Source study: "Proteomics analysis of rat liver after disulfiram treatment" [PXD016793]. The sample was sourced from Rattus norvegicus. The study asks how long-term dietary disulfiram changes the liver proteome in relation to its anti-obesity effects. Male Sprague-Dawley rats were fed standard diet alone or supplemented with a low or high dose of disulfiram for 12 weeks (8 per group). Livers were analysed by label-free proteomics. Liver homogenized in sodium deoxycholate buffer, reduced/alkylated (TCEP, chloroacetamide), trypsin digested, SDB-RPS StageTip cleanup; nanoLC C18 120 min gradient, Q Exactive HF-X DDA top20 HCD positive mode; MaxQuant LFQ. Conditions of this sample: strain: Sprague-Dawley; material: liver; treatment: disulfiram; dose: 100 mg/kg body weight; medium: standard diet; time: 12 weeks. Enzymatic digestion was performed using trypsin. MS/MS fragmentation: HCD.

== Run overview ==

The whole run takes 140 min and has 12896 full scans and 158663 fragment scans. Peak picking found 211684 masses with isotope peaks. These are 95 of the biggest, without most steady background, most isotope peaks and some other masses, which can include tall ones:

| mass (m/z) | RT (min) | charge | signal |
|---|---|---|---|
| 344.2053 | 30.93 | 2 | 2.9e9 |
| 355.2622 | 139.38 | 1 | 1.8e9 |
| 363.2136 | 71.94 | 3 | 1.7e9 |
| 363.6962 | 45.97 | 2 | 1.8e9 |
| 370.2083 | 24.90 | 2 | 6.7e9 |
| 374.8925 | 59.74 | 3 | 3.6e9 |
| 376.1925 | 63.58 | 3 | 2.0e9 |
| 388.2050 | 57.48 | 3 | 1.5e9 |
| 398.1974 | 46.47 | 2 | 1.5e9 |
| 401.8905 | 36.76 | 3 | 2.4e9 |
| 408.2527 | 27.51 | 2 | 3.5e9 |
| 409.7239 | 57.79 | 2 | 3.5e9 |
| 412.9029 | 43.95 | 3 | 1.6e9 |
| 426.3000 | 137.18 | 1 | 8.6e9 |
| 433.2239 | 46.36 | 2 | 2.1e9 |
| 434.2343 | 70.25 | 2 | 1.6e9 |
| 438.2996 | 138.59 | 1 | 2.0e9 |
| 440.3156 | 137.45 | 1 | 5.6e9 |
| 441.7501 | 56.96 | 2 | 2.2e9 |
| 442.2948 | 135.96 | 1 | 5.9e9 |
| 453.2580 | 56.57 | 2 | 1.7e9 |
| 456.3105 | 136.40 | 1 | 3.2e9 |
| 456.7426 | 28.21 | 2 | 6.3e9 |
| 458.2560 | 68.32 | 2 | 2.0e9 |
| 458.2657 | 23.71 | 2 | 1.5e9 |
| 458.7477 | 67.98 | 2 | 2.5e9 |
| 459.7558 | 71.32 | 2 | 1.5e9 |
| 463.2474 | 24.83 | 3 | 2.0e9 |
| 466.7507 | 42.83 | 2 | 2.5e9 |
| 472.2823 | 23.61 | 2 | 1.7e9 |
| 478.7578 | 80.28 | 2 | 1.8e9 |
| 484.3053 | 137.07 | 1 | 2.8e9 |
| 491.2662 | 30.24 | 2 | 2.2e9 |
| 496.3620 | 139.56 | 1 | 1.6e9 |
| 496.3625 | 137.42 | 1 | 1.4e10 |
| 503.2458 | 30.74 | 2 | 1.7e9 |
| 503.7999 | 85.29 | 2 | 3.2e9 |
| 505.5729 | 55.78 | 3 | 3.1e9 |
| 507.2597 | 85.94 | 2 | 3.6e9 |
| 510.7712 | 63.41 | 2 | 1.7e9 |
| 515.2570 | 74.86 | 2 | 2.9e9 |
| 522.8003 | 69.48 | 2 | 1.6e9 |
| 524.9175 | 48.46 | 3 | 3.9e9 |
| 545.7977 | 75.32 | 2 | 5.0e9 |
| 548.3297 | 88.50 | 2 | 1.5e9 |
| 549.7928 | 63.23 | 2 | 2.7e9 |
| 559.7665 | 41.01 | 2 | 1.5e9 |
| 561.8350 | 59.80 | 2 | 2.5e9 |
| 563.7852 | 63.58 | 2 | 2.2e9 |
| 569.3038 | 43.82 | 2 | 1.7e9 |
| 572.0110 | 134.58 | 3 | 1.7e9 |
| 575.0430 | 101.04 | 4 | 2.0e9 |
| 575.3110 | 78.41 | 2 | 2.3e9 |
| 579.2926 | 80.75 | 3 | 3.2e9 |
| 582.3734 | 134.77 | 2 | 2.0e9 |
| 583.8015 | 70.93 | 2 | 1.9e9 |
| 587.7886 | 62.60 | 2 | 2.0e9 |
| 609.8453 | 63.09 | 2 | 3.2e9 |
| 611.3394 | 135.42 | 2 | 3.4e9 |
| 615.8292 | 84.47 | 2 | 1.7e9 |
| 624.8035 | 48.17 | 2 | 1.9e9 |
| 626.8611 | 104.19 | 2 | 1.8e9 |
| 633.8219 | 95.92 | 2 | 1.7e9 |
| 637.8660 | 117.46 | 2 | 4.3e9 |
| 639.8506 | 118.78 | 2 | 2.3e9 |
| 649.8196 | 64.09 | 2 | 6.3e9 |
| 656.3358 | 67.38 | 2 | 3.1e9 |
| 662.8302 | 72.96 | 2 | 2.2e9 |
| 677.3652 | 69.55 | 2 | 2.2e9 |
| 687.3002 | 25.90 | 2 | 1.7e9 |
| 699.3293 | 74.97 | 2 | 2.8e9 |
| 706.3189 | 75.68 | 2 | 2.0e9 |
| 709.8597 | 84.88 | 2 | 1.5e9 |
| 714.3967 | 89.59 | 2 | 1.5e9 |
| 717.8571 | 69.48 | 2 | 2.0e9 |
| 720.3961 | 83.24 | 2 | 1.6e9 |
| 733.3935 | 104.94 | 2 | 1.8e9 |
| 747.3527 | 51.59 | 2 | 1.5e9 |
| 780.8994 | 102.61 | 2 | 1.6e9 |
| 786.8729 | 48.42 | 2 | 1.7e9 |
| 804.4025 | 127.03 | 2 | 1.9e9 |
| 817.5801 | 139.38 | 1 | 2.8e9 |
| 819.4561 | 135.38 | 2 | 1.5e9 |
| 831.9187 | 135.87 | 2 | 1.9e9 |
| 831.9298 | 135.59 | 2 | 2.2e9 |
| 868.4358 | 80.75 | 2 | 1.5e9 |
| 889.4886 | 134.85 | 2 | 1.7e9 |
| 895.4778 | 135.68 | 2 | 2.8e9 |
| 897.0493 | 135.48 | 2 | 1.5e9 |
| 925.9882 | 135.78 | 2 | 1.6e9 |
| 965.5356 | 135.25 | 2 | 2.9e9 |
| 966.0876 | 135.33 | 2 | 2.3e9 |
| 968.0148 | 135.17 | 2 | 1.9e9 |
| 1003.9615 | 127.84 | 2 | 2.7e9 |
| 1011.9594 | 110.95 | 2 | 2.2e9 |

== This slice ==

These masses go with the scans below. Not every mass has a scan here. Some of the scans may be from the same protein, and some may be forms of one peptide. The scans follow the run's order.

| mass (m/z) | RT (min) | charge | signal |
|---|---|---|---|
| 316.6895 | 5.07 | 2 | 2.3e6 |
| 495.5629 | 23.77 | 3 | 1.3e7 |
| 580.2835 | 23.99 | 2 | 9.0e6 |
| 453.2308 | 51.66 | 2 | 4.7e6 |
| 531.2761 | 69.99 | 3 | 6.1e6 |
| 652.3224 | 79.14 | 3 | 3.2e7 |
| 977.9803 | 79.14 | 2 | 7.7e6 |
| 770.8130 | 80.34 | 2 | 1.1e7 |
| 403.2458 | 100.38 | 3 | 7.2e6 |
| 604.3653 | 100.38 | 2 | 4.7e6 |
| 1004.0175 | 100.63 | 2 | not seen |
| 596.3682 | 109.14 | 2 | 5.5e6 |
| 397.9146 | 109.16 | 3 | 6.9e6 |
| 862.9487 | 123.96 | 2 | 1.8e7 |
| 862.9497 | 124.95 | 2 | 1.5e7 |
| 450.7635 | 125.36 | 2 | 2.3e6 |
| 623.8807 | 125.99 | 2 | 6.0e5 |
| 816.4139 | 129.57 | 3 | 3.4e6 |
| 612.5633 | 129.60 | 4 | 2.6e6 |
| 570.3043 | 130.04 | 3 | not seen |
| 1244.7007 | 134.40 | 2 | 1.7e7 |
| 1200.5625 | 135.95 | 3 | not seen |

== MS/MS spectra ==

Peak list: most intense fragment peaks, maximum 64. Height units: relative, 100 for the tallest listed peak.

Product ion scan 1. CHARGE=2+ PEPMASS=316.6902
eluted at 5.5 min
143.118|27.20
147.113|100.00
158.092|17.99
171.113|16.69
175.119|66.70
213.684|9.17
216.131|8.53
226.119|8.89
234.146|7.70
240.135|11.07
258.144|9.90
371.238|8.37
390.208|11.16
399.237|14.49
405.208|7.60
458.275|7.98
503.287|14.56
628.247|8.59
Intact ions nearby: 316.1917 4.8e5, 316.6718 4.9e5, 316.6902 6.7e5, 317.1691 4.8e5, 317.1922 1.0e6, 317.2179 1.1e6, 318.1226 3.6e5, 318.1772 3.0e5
Assigned peaks: nothing assigned
Candidates: no confident match

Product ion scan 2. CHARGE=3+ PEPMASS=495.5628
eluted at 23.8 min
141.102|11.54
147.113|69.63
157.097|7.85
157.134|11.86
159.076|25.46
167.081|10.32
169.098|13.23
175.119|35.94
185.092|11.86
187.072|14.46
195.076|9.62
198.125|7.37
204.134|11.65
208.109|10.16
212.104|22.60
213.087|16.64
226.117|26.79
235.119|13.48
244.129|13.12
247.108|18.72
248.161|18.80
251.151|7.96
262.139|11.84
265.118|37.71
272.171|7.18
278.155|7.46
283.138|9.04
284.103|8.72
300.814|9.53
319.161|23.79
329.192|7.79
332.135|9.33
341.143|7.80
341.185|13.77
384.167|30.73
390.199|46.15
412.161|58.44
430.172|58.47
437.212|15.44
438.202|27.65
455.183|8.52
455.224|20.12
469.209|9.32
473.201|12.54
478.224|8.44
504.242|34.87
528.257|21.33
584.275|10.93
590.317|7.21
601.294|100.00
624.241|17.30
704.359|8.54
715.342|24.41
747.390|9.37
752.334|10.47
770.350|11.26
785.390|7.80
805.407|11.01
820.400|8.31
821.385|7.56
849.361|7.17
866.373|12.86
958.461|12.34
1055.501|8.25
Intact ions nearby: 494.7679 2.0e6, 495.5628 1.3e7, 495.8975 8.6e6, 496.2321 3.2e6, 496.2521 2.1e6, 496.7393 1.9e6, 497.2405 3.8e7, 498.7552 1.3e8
Assigned peaks: y1 +K 147.113, y2 +D 262.139, y3 +G 319.161, y4 +A 390.199, y5 +N 504.242, y6 +P 601.294, y7 +N 715.342, y9 +DK 958.461, y10 +P 1055.501, y10(2+) 528.257, b3 +EYH 430.172, b6 +PDK 770.350, y2-H2O 244.129, y6-NH3 584.275, b3-H2O 412.161, b5-H2O 624.241, b6-H2O 752.334, b7-H2O 866.373, a2 265.118, int PD-CO 185.092, int NP 212.104, int PD 213.087, int HP 235.119, int PNA 283.138, int PDKN 455.224
Candidates:
1. EYHPDKNPNAGDK: 0.99

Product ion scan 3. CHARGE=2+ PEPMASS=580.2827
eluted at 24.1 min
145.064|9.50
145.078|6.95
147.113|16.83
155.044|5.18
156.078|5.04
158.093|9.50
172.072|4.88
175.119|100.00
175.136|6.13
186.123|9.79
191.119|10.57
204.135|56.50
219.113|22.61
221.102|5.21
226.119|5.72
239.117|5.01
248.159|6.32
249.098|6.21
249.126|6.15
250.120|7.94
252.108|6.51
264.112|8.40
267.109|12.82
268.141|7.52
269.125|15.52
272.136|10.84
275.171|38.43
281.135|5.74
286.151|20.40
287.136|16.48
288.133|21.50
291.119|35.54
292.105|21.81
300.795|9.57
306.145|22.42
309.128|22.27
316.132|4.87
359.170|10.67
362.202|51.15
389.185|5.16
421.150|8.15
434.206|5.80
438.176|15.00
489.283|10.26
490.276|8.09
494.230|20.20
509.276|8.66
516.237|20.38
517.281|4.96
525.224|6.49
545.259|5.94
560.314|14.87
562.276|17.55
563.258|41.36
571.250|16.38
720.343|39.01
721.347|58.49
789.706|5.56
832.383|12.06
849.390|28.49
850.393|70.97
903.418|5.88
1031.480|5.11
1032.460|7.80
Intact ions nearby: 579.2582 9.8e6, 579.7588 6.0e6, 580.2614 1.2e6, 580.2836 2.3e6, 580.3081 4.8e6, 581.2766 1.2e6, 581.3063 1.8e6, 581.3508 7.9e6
Assigned peaks: nothing assigned
Candidates: unknown

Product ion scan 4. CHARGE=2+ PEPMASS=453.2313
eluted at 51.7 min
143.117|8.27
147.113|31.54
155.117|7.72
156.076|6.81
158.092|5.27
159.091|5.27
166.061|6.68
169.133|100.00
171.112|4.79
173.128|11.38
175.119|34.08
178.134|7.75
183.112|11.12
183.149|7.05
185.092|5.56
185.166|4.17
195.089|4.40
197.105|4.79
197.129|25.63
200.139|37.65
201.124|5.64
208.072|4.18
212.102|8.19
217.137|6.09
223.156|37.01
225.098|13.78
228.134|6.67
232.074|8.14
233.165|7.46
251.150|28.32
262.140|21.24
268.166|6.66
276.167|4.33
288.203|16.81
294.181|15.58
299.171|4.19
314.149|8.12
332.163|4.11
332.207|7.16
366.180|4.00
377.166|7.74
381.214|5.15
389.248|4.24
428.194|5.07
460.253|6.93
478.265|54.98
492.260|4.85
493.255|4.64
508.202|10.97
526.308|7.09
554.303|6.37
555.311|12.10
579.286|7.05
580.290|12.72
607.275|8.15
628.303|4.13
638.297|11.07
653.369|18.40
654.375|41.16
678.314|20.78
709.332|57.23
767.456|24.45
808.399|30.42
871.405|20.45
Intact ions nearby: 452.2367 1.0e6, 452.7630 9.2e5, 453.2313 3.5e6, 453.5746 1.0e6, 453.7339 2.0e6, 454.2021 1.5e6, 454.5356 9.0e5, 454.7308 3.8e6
Assigned peaks: y1 +K 147.113, y2 +F 294.181, y3 +S 381.214, y4 +P 478.265, y5 +C[Carbamidomethyl] 638.297, y6 +A 709.332, y7 +V 808.399, b2 +PV 197.129, b3 +A 268.166, b4 +C[Carbamidomethyl] 428.194, y4-H2O 460.253, a2 169.133, int PSF-H2O 314.149, int PSF 332.163
Candidates:
1. PVAC[Carbamidomethyl]PSFK: 0.99

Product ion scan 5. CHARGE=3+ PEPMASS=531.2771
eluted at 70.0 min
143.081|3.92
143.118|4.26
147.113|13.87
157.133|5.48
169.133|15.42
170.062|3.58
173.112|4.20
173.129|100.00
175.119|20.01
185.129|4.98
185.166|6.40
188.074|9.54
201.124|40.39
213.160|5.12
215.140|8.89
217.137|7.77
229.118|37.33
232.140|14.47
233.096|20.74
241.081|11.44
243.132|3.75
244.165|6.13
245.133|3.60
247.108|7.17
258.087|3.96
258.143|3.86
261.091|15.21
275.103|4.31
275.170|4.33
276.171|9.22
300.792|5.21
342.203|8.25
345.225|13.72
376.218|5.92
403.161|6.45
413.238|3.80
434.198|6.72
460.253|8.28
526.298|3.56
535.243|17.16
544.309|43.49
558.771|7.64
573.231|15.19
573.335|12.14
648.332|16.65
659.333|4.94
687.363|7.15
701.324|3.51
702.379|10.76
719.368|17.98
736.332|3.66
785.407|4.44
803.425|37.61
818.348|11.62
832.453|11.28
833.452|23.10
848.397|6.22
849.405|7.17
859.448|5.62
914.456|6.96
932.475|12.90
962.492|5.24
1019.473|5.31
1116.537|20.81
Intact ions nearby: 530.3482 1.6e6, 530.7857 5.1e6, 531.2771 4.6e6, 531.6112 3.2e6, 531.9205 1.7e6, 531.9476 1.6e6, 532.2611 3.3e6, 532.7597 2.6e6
Assigned peaks: y1 +K 147.113, y2 +Q 275.170, y3 +T 376.218, y5 +PA 544.309, y6 +D 659.333, y8 +SL 859.448, y9 +C[Carbamidomethyl] 1019.473, y10 +P 1116.537, y10(2+) 558.771, b2 +TV 201.124, b5 +FKP 573.335, y2-NH3 258.143, y5-H2O 526.298, a2 173.129, int PC[Carbamidomethyl]SLD 573.231
Candidates:
1. TVFKPC[Carbamidomethyl]SLDPATQK: 0.99
Probable co-eluting peptide: VELALTSDGR, charge 2, m/z 530.79; its peaks: y1 175.119, b2 229.118, y2 232.140, b3 342.203, b4 413.238, y4 434.198, y5 535.243, y6 648.332, y7 719.368, y8 832.453

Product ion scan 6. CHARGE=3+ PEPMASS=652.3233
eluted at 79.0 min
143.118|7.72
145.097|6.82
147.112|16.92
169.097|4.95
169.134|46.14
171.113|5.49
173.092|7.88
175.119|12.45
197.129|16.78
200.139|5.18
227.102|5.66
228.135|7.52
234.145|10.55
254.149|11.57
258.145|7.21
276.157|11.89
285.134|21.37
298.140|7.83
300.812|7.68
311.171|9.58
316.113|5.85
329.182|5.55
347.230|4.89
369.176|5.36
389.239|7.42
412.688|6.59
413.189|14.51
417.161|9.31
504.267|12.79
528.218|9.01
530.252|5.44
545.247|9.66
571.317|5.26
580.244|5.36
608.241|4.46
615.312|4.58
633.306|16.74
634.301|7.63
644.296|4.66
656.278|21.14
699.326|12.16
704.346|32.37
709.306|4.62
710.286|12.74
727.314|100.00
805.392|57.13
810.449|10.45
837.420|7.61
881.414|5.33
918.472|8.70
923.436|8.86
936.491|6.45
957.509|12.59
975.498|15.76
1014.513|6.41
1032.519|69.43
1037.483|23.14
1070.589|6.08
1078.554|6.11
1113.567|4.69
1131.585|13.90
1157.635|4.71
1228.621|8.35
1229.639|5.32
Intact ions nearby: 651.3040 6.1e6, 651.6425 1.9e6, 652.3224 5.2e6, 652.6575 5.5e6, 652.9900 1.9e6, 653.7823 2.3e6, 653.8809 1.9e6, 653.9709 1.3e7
Assigned peaks: y1 +K 147.112, y2 +E 276.157, y3 +I 389.239, y4 +D 504.267, y5 +E 633.306, y6 +A 704.346, y7 +T 805.392, y8 +L 918.472, y9 +G 975.498, y10 +G 1032.519, y11 +V 1131.585, b2 +FH 285.134, b3 +Q 413.189, b4 +D 528.218, b5 +Q 656.278, b6 +A 727.314, b7(2+) +P 412.688, b8 +V 923.436, b10 +GG 1037.483, y2-H2O 258.145, y10-H2O 1014.513, y11-H2O 1113.567, b6-H2O 709.306, b6-NH3 710.286, int GL-CO 143.118, int TA-CO 145.097, int AP 169.097, int PV-CO 169.134, int GL 171.113, int TA 173.092, int PV 197.129, int GGL 228.135, int PVG 254.149, int PVGG 311.171, int AED 316.113, int GGLT 329.182, int TAED 417.161
Candidates:
1. FHQDQAPVGGLTAEDIEK: 0.99

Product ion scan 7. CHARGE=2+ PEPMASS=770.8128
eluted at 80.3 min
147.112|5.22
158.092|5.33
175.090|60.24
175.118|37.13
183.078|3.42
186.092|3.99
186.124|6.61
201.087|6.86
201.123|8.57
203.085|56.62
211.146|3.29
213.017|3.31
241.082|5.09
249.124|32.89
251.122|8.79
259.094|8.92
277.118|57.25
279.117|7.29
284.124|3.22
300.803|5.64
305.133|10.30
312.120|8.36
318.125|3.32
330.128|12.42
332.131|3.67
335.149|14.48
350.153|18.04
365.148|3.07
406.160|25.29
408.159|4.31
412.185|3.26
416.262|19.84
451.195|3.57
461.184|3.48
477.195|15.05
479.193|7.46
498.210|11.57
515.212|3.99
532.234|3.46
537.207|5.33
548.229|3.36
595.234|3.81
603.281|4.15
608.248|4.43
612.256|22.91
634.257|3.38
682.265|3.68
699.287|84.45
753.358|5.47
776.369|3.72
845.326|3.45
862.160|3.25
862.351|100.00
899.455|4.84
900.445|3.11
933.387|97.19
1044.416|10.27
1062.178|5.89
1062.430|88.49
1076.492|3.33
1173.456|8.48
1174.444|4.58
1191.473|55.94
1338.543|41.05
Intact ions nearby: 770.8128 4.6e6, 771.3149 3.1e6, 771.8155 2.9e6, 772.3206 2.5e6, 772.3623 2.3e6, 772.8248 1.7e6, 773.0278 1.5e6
Assigned peaks: y1 +R 175.118, y2 +C[Carbamidomethyl] 335.149, y3 +Y 498.210, y4 +N 612.256, y5 +S 699.287, y6 +Y 862.351, y7 +A 933.387, y8 +E 1062.430, y9 +E 1191.473, y10 +F 1338.543, b2 +AM 203.085, b3 +F 350.153, b4 +E 479.193, y1-NH3 158.092, y2-NH3 318.125, y4-NH3 595.234, y5-NH3 682.265, y6-NH3 845.326, y8-H2O 1044.416, y9-H2O 1173.456, y9-NH3 1174.444, b4-H2O 461.184, a2 175.090, int EA 201.087, int EE-H2O 241.082, int FE-CO 249.124, int MF-CO 251.122, int EE 259.094, int FE 277.118, int MF 279.117, int EEA-H2O 312.120, int EEA 330.128, int YSN 365.148, int FEE 406.160, int MFE 408.159, int FEEA 477.195
Candidates:
1. AMFEEAYSNYC[Carbamidomethyl]R: 0.99

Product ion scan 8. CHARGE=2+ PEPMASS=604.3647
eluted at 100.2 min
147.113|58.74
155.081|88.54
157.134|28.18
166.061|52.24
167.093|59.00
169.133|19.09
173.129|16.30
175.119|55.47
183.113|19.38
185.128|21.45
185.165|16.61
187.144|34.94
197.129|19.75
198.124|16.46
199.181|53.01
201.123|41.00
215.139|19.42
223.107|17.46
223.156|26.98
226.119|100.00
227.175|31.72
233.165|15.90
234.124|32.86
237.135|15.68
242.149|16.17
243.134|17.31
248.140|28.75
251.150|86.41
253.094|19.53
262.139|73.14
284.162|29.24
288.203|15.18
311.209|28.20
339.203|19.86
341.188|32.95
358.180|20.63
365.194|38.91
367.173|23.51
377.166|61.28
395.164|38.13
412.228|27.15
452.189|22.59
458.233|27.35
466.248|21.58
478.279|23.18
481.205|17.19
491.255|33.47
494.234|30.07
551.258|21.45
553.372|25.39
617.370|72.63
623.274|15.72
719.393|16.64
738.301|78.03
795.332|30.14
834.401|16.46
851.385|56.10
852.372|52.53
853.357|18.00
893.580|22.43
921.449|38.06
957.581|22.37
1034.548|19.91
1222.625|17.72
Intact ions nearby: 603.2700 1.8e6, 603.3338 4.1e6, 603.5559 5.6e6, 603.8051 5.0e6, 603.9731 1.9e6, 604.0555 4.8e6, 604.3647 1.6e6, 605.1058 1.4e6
Assigned peaks: y1 +K 147.113, y5 617.370, y8 +NLI 957.581, b2 +IH 251.150, b3 +N 365.194, b4 +L 478.279, y5-CH4SO 553.372, y8-CH4SO 893.580, a2 223.156
Candidates:
1. IHNLIPIM[Oxidation]LK: 0.99

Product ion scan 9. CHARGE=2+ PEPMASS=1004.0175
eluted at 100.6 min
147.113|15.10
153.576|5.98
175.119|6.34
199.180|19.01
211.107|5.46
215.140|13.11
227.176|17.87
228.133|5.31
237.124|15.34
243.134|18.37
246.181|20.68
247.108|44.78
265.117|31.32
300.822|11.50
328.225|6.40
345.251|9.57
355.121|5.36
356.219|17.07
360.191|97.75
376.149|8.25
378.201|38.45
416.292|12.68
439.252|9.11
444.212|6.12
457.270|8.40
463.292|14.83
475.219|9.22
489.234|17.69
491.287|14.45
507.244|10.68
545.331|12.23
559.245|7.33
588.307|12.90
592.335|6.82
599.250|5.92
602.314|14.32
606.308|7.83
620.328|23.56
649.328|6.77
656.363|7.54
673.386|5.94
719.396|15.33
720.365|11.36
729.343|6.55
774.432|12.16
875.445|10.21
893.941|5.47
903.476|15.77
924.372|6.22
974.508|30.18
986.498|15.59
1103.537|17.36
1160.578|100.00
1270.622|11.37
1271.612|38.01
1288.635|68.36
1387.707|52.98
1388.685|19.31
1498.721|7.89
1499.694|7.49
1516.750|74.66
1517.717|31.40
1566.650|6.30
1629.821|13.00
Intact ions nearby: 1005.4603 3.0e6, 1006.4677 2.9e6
Assigned peaks: y1 +K 147.113, y2 +V 246.181, y3 +V 345.251, y4 +A 416.292, y5 +E 545.331, y6 +Q 673.386, y7 +T 774.432, y8 +E 903.476, y9 +A 974.508, y10 +E 1103.537, y11 +G 1160.578, y12 +Q 1288.635, y13 +V 1387.707, y14 +E 1516.750, y15 +I 1629.821, b2 +YT 265.117, b3 +L 378.201, b4 +I 491.287, b5 +E 620.328, b6 +V 719.396, y3-NH3 328.225, y6-NH3 656.363, y12-H2O 1270.622, y12-NH3 1271.612, y14-H2O 1498.721, b2-H2O 247.108, b3-H2O 360.191, b5-H2O 602.314, a2 237.124, a4 463.292, a5 592.335, int LI-CO 199.180, int TL 215.140, int LI 227.176, int VQ 228.133, int IE 243.134, int LIE 356.219
Candidates:
1. YTLIEVQGEAETQEAVVK: 0.99

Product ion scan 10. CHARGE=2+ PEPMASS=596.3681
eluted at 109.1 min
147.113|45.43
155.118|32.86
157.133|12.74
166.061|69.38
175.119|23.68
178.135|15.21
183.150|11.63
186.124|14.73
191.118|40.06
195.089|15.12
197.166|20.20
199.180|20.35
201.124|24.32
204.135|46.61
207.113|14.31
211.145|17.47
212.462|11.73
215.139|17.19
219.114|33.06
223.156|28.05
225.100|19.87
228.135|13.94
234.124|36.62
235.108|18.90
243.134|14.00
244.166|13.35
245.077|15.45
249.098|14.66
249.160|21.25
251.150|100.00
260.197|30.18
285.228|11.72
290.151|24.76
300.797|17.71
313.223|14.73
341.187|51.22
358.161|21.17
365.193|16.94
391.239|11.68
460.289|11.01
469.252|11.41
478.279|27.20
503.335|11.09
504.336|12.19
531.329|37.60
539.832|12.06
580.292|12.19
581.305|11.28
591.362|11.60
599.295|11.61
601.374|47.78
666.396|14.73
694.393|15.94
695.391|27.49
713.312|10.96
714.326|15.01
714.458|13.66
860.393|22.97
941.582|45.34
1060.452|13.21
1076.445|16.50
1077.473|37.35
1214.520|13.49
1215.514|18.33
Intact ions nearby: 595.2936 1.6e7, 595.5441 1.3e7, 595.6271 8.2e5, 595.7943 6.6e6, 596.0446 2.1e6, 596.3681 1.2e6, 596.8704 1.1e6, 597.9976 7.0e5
Against scan 8, the neutral mass is about 15.99 Da lighter. Shared peaks include that scan's b2, b3, b4 and y1. Shifted by that mass: scan 8's y5 to 601.374, y8 to 941.582.
Assigned peaks: y1 +K 147.113, y2 +L 260.197, y3 +M 391.239, y5 +PI 601.374, y6 +I 714.458, y8 +NL 941.582, y9(2+) +H 539.832, b2 +IH 251.150, b3 +N 365.193, b4 +L 478.279, b5 +I 591.362, a2 223.156
Candidates:
1. IHNLIPIMLK: 0.99
Probable co-eluting peptide: KLAFAYLEDLHSEFDEQHGK, charge 4, m/z 595.04; its peaks: y2 204.135, b3 313.223, b4 460.289, y4 469.252, b5 531.329, b6 694.393, y7 860.393

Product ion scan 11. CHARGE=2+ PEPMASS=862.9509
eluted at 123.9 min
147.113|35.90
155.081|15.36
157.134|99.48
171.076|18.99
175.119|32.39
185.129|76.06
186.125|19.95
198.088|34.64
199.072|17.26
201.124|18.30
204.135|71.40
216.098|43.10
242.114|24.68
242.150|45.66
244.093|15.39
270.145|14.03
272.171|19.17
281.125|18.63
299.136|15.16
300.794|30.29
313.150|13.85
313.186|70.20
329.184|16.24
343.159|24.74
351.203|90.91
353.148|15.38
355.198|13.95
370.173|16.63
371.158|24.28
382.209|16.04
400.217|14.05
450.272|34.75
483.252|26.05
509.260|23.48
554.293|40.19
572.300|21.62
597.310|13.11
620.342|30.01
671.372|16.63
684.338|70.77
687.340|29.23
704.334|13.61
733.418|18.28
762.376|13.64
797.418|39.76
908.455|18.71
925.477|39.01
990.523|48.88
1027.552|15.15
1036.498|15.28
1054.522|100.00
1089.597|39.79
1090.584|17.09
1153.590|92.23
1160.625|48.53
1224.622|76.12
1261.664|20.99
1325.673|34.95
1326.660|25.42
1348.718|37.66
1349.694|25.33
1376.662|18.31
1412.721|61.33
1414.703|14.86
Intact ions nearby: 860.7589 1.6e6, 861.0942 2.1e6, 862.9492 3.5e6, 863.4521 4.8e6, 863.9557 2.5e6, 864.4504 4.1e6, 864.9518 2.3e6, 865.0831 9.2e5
Assigned peaks: y1 +K 147.113, y2 +G 204.135, y3 +F 351.203, y4 +V 450.272, y5 +M[Oxidation] 597.310, y6 +S 684.338, y7 +I 797.418, y8 +Q 925.477, y9 +E 1054.522, y10 +V 1153.590, y11 +A 1224.622, y12 +T 1325.673, y13 +S 1412.721, b2 +AL 185.129, b3 +Q 313.186, b4 +S 400.217, b6 +TA 572.300, b7 +V 671.372, y2-H2O 186.125, y6-CH4SO 620.342, y8-NH3 908.455, y9-CH4SO 990.523, y9-H2O 1036.498, y10-CH4SO 1089.597, y11-CH4SO 1160.625, y14-NH3(2+) 762.376, b4-H2O 382.209, b5-H2O 483.252, b6-H2O 554.293, a2 157.134, int QS-H2O 198.088, int IS 201.124, int QS 216.098, int LQ 242.150, int LQS 329.184
Candidates:
1. ALQSTAVEQISM[Oxidation]VFGK: 0.99

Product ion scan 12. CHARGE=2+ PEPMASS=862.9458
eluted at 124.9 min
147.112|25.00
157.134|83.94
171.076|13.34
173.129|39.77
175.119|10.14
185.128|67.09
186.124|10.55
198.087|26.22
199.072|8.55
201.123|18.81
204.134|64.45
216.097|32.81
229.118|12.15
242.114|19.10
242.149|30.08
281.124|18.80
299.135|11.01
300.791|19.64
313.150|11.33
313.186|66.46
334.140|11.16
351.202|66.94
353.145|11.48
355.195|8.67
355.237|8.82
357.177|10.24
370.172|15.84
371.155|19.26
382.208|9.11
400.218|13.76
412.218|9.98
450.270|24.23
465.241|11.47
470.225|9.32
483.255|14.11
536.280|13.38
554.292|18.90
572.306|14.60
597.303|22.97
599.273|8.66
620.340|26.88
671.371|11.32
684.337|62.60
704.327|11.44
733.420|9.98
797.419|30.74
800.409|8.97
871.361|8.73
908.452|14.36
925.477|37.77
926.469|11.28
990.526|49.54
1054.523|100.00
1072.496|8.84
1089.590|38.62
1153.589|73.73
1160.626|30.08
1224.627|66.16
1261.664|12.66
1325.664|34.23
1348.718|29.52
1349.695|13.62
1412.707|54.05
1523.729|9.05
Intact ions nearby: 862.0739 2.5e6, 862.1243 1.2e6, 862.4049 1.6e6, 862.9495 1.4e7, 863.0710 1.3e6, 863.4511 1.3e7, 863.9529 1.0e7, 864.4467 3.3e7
The same precursor as scan 11. Shared peaks include that scan's y6, y7, y8, y9, y10, y11, y12 and y13.
Assigned peaks: y1 +K 147.112, y2 +G 204.134, y3 +F 351.202, y4 +V 450.270, y5 +M[Oxidation] 597.303, y6 +S 684.337, y7 +I 797.419, y8 +Q 925.477, y9 +E 1054.523, y10 +V 1153.589, y11 +A 1224.627, y12 +T 1325.664, y13 +S 1412.707, b2 +AL 185.128, b3 +Q 313.186, b4 +S 400.218, b6 +TA 572.306, b7 +V 671.371, b8 +E 800.409, y2-H2O 186.124, y6-CH4SO 620.340, y7-CH4SO 733.420, y8-NH3 908.452, y9-CH4SO 990.526, y10-CH4SO 1089.590, y11-CH4SO 1160.626, y14-NH3 1523.729, b4-H2O 382.208, b5-H2O 483.255, b6-H2O 554.292, a2 157.134, int IS-CO 173.129, int QS-H2O 198.087, int IS 201.123, int QS 216.097, int VE 229.118, int LQ 242.149, int SM[Oxidation]V 334.140, int VEQ 357.177
Candidates:
1. ALQSTAVEQISM[Oxidation]VFGK: 0.99

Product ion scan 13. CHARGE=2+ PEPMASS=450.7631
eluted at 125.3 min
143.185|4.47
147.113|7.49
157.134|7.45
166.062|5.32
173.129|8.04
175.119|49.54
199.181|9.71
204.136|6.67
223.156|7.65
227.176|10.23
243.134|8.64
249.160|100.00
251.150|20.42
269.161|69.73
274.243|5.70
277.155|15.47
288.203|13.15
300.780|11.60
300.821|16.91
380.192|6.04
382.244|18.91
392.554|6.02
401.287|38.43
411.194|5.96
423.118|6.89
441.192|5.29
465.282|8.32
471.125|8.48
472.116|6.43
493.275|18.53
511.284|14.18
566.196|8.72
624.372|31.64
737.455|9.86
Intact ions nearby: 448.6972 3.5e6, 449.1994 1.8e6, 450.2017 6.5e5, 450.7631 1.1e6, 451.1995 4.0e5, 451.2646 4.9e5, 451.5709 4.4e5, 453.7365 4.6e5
Assigned peaks: y2 +HL 269.161, y3 +I 382.244, y4 +E 511.284, y5 +L 624.372, y6 +L 737.455, b2 +YL 277.155, y2-H2O 251.150, y4-H2O 493.275, a2 249.160, int LL-CO 199.181, int LL 227.176, int LE 243.134, int EIH 380.192
Candidates:
1. YLLEIHL: 0.98

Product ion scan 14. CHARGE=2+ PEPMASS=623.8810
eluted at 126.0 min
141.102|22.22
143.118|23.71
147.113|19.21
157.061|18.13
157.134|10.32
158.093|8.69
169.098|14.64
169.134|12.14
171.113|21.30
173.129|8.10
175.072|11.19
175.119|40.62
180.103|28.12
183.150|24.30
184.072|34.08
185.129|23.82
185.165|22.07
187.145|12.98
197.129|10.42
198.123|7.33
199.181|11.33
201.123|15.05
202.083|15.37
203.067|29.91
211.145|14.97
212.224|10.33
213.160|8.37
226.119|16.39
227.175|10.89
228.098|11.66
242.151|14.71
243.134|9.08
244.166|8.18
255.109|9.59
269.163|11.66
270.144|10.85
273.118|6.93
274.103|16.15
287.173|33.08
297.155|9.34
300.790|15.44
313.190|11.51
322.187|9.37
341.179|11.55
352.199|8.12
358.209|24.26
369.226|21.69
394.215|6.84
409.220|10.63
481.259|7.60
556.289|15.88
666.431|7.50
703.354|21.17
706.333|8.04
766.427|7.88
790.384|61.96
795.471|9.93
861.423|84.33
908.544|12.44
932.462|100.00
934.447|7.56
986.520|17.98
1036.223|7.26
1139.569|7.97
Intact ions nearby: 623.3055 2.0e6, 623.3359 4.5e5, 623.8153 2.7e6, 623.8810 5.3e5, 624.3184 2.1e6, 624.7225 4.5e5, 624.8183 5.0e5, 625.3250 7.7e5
Assigned peaks: y1 +R 175.119, y3 +PP 369.226, y6 +ALL 666.431, y7 +E 795.471, y8 +L 908.544, b2 +LP 211.145, y1-NH3 158.093, y3-NH3 352.199, a2 183.150
Candidates:
1. LPQLEALLPPR: 0.85
2. something else: 0.15

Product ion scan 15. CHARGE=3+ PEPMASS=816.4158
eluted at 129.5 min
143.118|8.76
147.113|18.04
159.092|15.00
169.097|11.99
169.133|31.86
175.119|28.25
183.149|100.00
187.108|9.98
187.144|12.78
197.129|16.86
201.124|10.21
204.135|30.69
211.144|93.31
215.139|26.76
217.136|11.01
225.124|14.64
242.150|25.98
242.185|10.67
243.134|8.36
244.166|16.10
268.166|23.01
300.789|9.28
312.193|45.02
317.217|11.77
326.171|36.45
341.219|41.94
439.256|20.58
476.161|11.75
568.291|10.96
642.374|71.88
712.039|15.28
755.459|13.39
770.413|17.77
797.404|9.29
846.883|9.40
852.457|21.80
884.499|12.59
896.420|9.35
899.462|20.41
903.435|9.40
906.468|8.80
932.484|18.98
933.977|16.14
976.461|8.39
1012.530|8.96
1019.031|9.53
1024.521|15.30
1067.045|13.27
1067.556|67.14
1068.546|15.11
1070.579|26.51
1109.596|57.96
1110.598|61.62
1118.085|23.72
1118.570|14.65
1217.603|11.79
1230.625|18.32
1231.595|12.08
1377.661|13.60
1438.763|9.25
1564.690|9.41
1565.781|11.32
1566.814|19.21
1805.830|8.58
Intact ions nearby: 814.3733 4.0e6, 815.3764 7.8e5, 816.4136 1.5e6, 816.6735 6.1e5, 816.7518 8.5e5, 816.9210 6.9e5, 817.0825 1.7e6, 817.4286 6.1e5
Assigned peaks: y1 +K[Carbamidomethyl] 204.135, y2 +I 317.217, y5 +PVE 642.374, y6 +I 755.459, y7 +E 884.499, y8 +W 1070.579, y9 +C[Carbamidomethyl] 1230.625, b2 +LQ 242.150, b10 1217.603, b11 +C[Carbamidomethyl] 1377.661, b13(2+) +WE 846.883, b14 +I 1805.830, b14(2+) 903.435, y1-NH3 187.108, b2-NH3 225.124, int PVE 326.171, int EIPV 439.256, int C[Carbamidomethyl]WE 476.161, immonium W 159.092
Candidates:
1. LQDDKKDNLFC[Carbamidomethyl]WEIPVEIK[Carbamidomethyl]: 0.40
2. something else: 0.60

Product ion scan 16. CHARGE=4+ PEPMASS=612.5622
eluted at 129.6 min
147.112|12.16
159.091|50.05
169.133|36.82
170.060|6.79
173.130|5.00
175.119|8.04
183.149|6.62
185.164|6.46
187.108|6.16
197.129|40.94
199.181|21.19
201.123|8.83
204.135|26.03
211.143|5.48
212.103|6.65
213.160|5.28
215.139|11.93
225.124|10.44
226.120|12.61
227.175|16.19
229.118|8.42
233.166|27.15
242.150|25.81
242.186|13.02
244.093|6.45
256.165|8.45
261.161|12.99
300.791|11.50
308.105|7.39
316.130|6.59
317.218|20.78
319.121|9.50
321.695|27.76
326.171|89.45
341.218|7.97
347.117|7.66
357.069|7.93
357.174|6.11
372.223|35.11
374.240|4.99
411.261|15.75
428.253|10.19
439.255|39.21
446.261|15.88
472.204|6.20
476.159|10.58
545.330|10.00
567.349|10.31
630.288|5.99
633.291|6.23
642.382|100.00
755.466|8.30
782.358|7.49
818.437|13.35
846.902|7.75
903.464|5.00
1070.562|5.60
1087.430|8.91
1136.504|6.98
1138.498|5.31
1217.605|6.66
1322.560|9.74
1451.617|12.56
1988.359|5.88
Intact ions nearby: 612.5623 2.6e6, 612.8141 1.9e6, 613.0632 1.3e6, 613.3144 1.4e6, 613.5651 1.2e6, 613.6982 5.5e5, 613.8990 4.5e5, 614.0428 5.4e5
Assigned peaks: y1 +K[Carbamidomethyl] 204.135, y2 +I 317.218, y3 +E 446.261, y4 +V 545.330, y5 +P 642.382, y5(2+) 321.695, y6 +I 755.466, b2 +LQ 242.150, b3 +D 357.174, b4 +D 472.204, b10 1217.605, y1-NH3 187.108, y3-H2O 428.253, b2-NH3 225.124, int PVE 326.171, int DKK 372.223, int EIPV 439.255, int C[Carbamidomethyl]WE 476.159, immonium W 159.091
Candidates:
1. LQDDKKDNLFC[Carbamidomethyl]WEIPVEIK[Carbamidomethyl]: 0.75
2. something else: 0.25

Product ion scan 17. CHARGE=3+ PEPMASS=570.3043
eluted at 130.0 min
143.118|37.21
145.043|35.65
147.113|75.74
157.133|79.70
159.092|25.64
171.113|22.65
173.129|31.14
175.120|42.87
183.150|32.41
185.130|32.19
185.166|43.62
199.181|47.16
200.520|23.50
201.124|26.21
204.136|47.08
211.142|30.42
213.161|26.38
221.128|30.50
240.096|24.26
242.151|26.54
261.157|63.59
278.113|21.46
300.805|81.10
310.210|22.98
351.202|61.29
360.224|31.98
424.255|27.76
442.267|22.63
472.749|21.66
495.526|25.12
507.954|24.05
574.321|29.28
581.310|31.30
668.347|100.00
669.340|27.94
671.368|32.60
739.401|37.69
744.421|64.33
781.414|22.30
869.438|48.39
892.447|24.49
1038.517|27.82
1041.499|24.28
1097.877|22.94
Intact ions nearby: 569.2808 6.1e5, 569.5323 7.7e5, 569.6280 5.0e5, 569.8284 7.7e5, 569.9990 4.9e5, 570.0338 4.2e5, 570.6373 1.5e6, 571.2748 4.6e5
Relative to scan 12, this peptide measures about 15.99 Da lighter. The peaks in common include that scan's b2, b7, y1, y2 and y3. Moved by the same mass: scan 12's y5 to 581.310, y6 to 668.347, y7 to 781.414, y9 to 1038.517.
Assigned peaks: y1 +K 147.113, y2 +G 204.136, y3 +F 351.202, y5 +MV 581.310, y6 +S 668.347, y7 +I 781.414, y9 +EQ 1038.517, b2 +AL 185.130, b7 671.368, y8-NH3 892.447, a2 157.133
Candidates:
1. ALQSTAVEQISMVFGK: 0.99

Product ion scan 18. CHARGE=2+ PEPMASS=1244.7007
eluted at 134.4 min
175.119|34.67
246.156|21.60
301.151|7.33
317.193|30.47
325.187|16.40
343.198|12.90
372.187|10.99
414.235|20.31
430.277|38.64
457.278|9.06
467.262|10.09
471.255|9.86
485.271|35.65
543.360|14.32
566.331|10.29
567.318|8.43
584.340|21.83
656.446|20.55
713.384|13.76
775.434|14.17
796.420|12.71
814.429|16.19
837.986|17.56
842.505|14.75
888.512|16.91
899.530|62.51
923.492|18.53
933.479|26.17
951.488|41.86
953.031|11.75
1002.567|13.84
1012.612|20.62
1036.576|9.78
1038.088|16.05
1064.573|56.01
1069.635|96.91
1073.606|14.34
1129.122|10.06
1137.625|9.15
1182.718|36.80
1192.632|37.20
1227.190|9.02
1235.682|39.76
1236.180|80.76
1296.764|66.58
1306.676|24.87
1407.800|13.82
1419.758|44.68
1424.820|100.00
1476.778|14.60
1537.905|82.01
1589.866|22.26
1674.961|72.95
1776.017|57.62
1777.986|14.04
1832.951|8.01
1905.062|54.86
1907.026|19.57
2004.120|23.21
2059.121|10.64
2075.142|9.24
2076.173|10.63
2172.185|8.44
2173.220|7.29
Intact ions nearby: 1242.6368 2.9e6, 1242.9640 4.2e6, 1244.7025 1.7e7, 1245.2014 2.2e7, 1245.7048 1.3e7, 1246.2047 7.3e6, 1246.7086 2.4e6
Assigned peaks: y1 +R 175.119, y2 +A 246.156, y3 +A 317.193, y4 +L 430.277, y5 +I 543.360, y6 +L 656.446, y8 +GE 842.505, y9 +G 899.530, y10 +L 1012.612, y11 +G 1069.635, y12 +L 1182.718, y13 +N 1296.764, y14 +Q 1424.820, y15 +L 1537.905, y16 +H 1674.961, y16(2+) 837.986, y17 +T 1776.017, y17(2+) 888.512, y18 +E 1905.062, y18(2+) 953.031, y19 +V 2004.120, y19(2+) 1002.567, y20 +A 2075.142, y20(2+) 1038.088, y21(2+) +A 1073.606, y22(2+) +Q 1137.625, b3 +LTQ 343.198, b4 +A 414.235, b5 +A 485.271, b6 +V 584.340, b7 +E 713.384, b8 +T 814.429, b9 +H 951.488, b10 +L 1064.573, b11 +Q 1192.632, b12 +N 1306.676, b13 +L 1419.758, b14 +G 1476.778, b15 +L 1589.866, b18 +GGE 1832.951, b20 +LI 2059.121, b21 +L 2172.185, y14-NH3 1407.800, y22-NH3(2+) 1129.122, b3-H2O 325.187, b5-H2O 467.262, b6-H2O 566.331, b6-NH3 567.318, b8-H2O 796.420, b9-H2O 933.479, a5 457.278, a9 923.492, a10 1036.576, precursor-H2O(2+) 1235.682, precursor-NH3(2+) 1236.180, int TQA 301.151, int TQAA 372.187
Candidates:
1. LTQAAVETHLQNLGLGGELILAAR: 0.99

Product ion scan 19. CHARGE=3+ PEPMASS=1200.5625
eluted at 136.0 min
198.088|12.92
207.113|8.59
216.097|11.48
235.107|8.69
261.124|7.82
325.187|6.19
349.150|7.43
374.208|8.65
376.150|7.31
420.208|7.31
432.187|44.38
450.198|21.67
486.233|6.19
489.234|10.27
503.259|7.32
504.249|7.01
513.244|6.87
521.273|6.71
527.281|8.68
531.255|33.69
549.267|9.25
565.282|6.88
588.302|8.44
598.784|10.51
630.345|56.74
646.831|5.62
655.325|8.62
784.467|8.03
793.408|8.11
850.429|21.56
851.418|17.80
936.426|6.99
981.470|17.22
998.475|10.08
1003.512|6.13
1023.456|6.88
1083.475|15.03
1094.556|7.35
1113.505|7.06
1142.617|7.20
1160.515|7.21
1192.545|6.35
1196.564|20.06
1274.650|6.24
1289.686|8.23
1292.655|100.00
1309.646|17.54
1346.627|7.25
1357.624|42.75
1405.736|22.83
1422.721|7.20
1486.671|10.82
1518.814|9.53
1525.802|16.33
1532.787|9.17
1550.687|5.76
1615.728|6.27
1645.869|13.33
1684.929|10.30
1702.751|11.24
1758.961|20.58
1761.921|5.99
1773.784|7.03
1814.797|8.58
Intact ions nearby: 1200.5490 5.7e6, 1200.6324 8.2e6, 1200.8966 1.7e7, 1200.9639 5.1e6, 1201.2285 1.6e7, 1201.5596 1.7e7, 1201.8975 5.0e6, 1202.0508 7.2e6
Assigned peaks: y5 565.282, y8 +GTQ 851.418, y9 +F 998.475, y10 +D 1113.505, y12 +PF 1357.624, y13 +E 1486.671, y14 +E 1615.728, y15 +S 1702.751, y16 +A 1773.784, b10 1083.475, b11 +L 1196.564, b11(2+) 598.784, b12 +I 1309.646, b12(2+) 655.325, b13 +L 1422.721
Candidates:
1. AM[Oxidation]EDAHLDAILILGEAFASEEPFDFGTQSTTEK: 0.90

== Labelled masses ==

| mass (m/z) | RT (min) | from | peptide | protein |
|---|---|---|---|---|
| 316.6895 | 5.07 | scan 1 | not assigned | - |
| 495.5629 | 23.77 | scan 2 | EYHPDKNPNAGDK | Dnaja2 |
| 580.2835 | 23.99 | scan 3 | not assigned | - |
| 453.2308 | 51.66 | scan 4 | PVAC[Carbamidomethyl]PSFK | Parp3 |
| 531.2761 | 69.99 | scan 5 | TVFKPC[Carbamidomethyl]SLDPATQK | Parp3 |
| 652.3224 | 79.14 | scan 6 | FHQDQAPVGGLTAEDIEK | Coq8a |
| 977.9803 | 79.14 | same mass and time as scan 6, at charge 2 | FHQDQAPVGGLTAEDIEK | Coq8a |
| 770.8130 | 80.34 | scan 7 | AMFEEAYSNYC[Carbamidomethyl]R | Coq8a |
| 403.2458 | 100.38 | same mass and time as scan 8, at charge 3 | IHNLIPIM[Oxidation]LK | Coq8a |
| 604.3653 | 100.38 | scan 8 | IHNLIPIM[Oxidation]LK | Coq8a |
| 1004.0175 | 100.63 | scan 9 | YTLIEVQGEAETQEAVVK | Parp3 |
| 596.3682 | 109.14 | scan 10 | IHNLIPIMLK | Coq8a |
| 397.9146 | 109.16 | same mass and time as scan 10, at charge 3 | IHNLIPIMLK | Coq8a |
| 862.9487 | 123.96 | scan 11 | ALQSTAVEQISM[Oxidation]VFGK | Coq8a |
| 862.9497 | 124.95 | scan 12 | ALQSTAVEQISM[Oxidation]VFGK | Coq8a |
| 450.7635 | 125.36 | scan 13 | YLLEIHL | Parp3 |
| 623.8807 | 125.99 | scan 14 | LPQLEALLPPR | a variant or close relative of Dnaja2 |
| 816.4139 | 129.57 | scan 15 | LQDDKKDNLFC[Carbamidomethyl]WEIPVEIK[Carbamidomethyl] (only a guess) | Npc2, if the peptide is right |
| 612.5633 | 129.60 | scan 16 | LQDDKKDNLFC[Carbamidomethyl]WEIPVEIK[Carbamidomethyl] (uncertain) | Npc2, if the peptide is right |
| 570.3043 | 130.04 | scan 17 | ALQSTAVEQISMVFGK | Coq8a |
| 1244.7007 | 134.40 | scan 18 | LTQAAVETHLQNLGLGGELILAAR | Coq8a |
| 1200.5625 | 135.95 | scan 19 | AM[Oxidation]EDAHLDAILILGEAFASEEPFDFGTQSTTEK | Coq8a |

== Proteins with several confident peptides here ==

- Scans 2 and 14: 2 peptides of DnaJ homolog subfamily A member 2 (Dnaja2, O35824) or of its close relatives.
- Scans 4, 5, 9 and 13: 4 peptides of Poly [ADP-ribose] polymerase (Parp3, A0A8I5ZLL0). These scans cover residues 147-164, 171-184, 492-499 and 520-526 of its 526 residues.
- Scans 6, 7, 8, 10, 11, 12, 17, 18 and 19: 6 peptides of Atypical kinase COQ8A, mitochondrial (Coq8a, Q5BJQ0). These scans cover residues 18-57, 164-181, 555-597 and 632-643 of its 649 residues.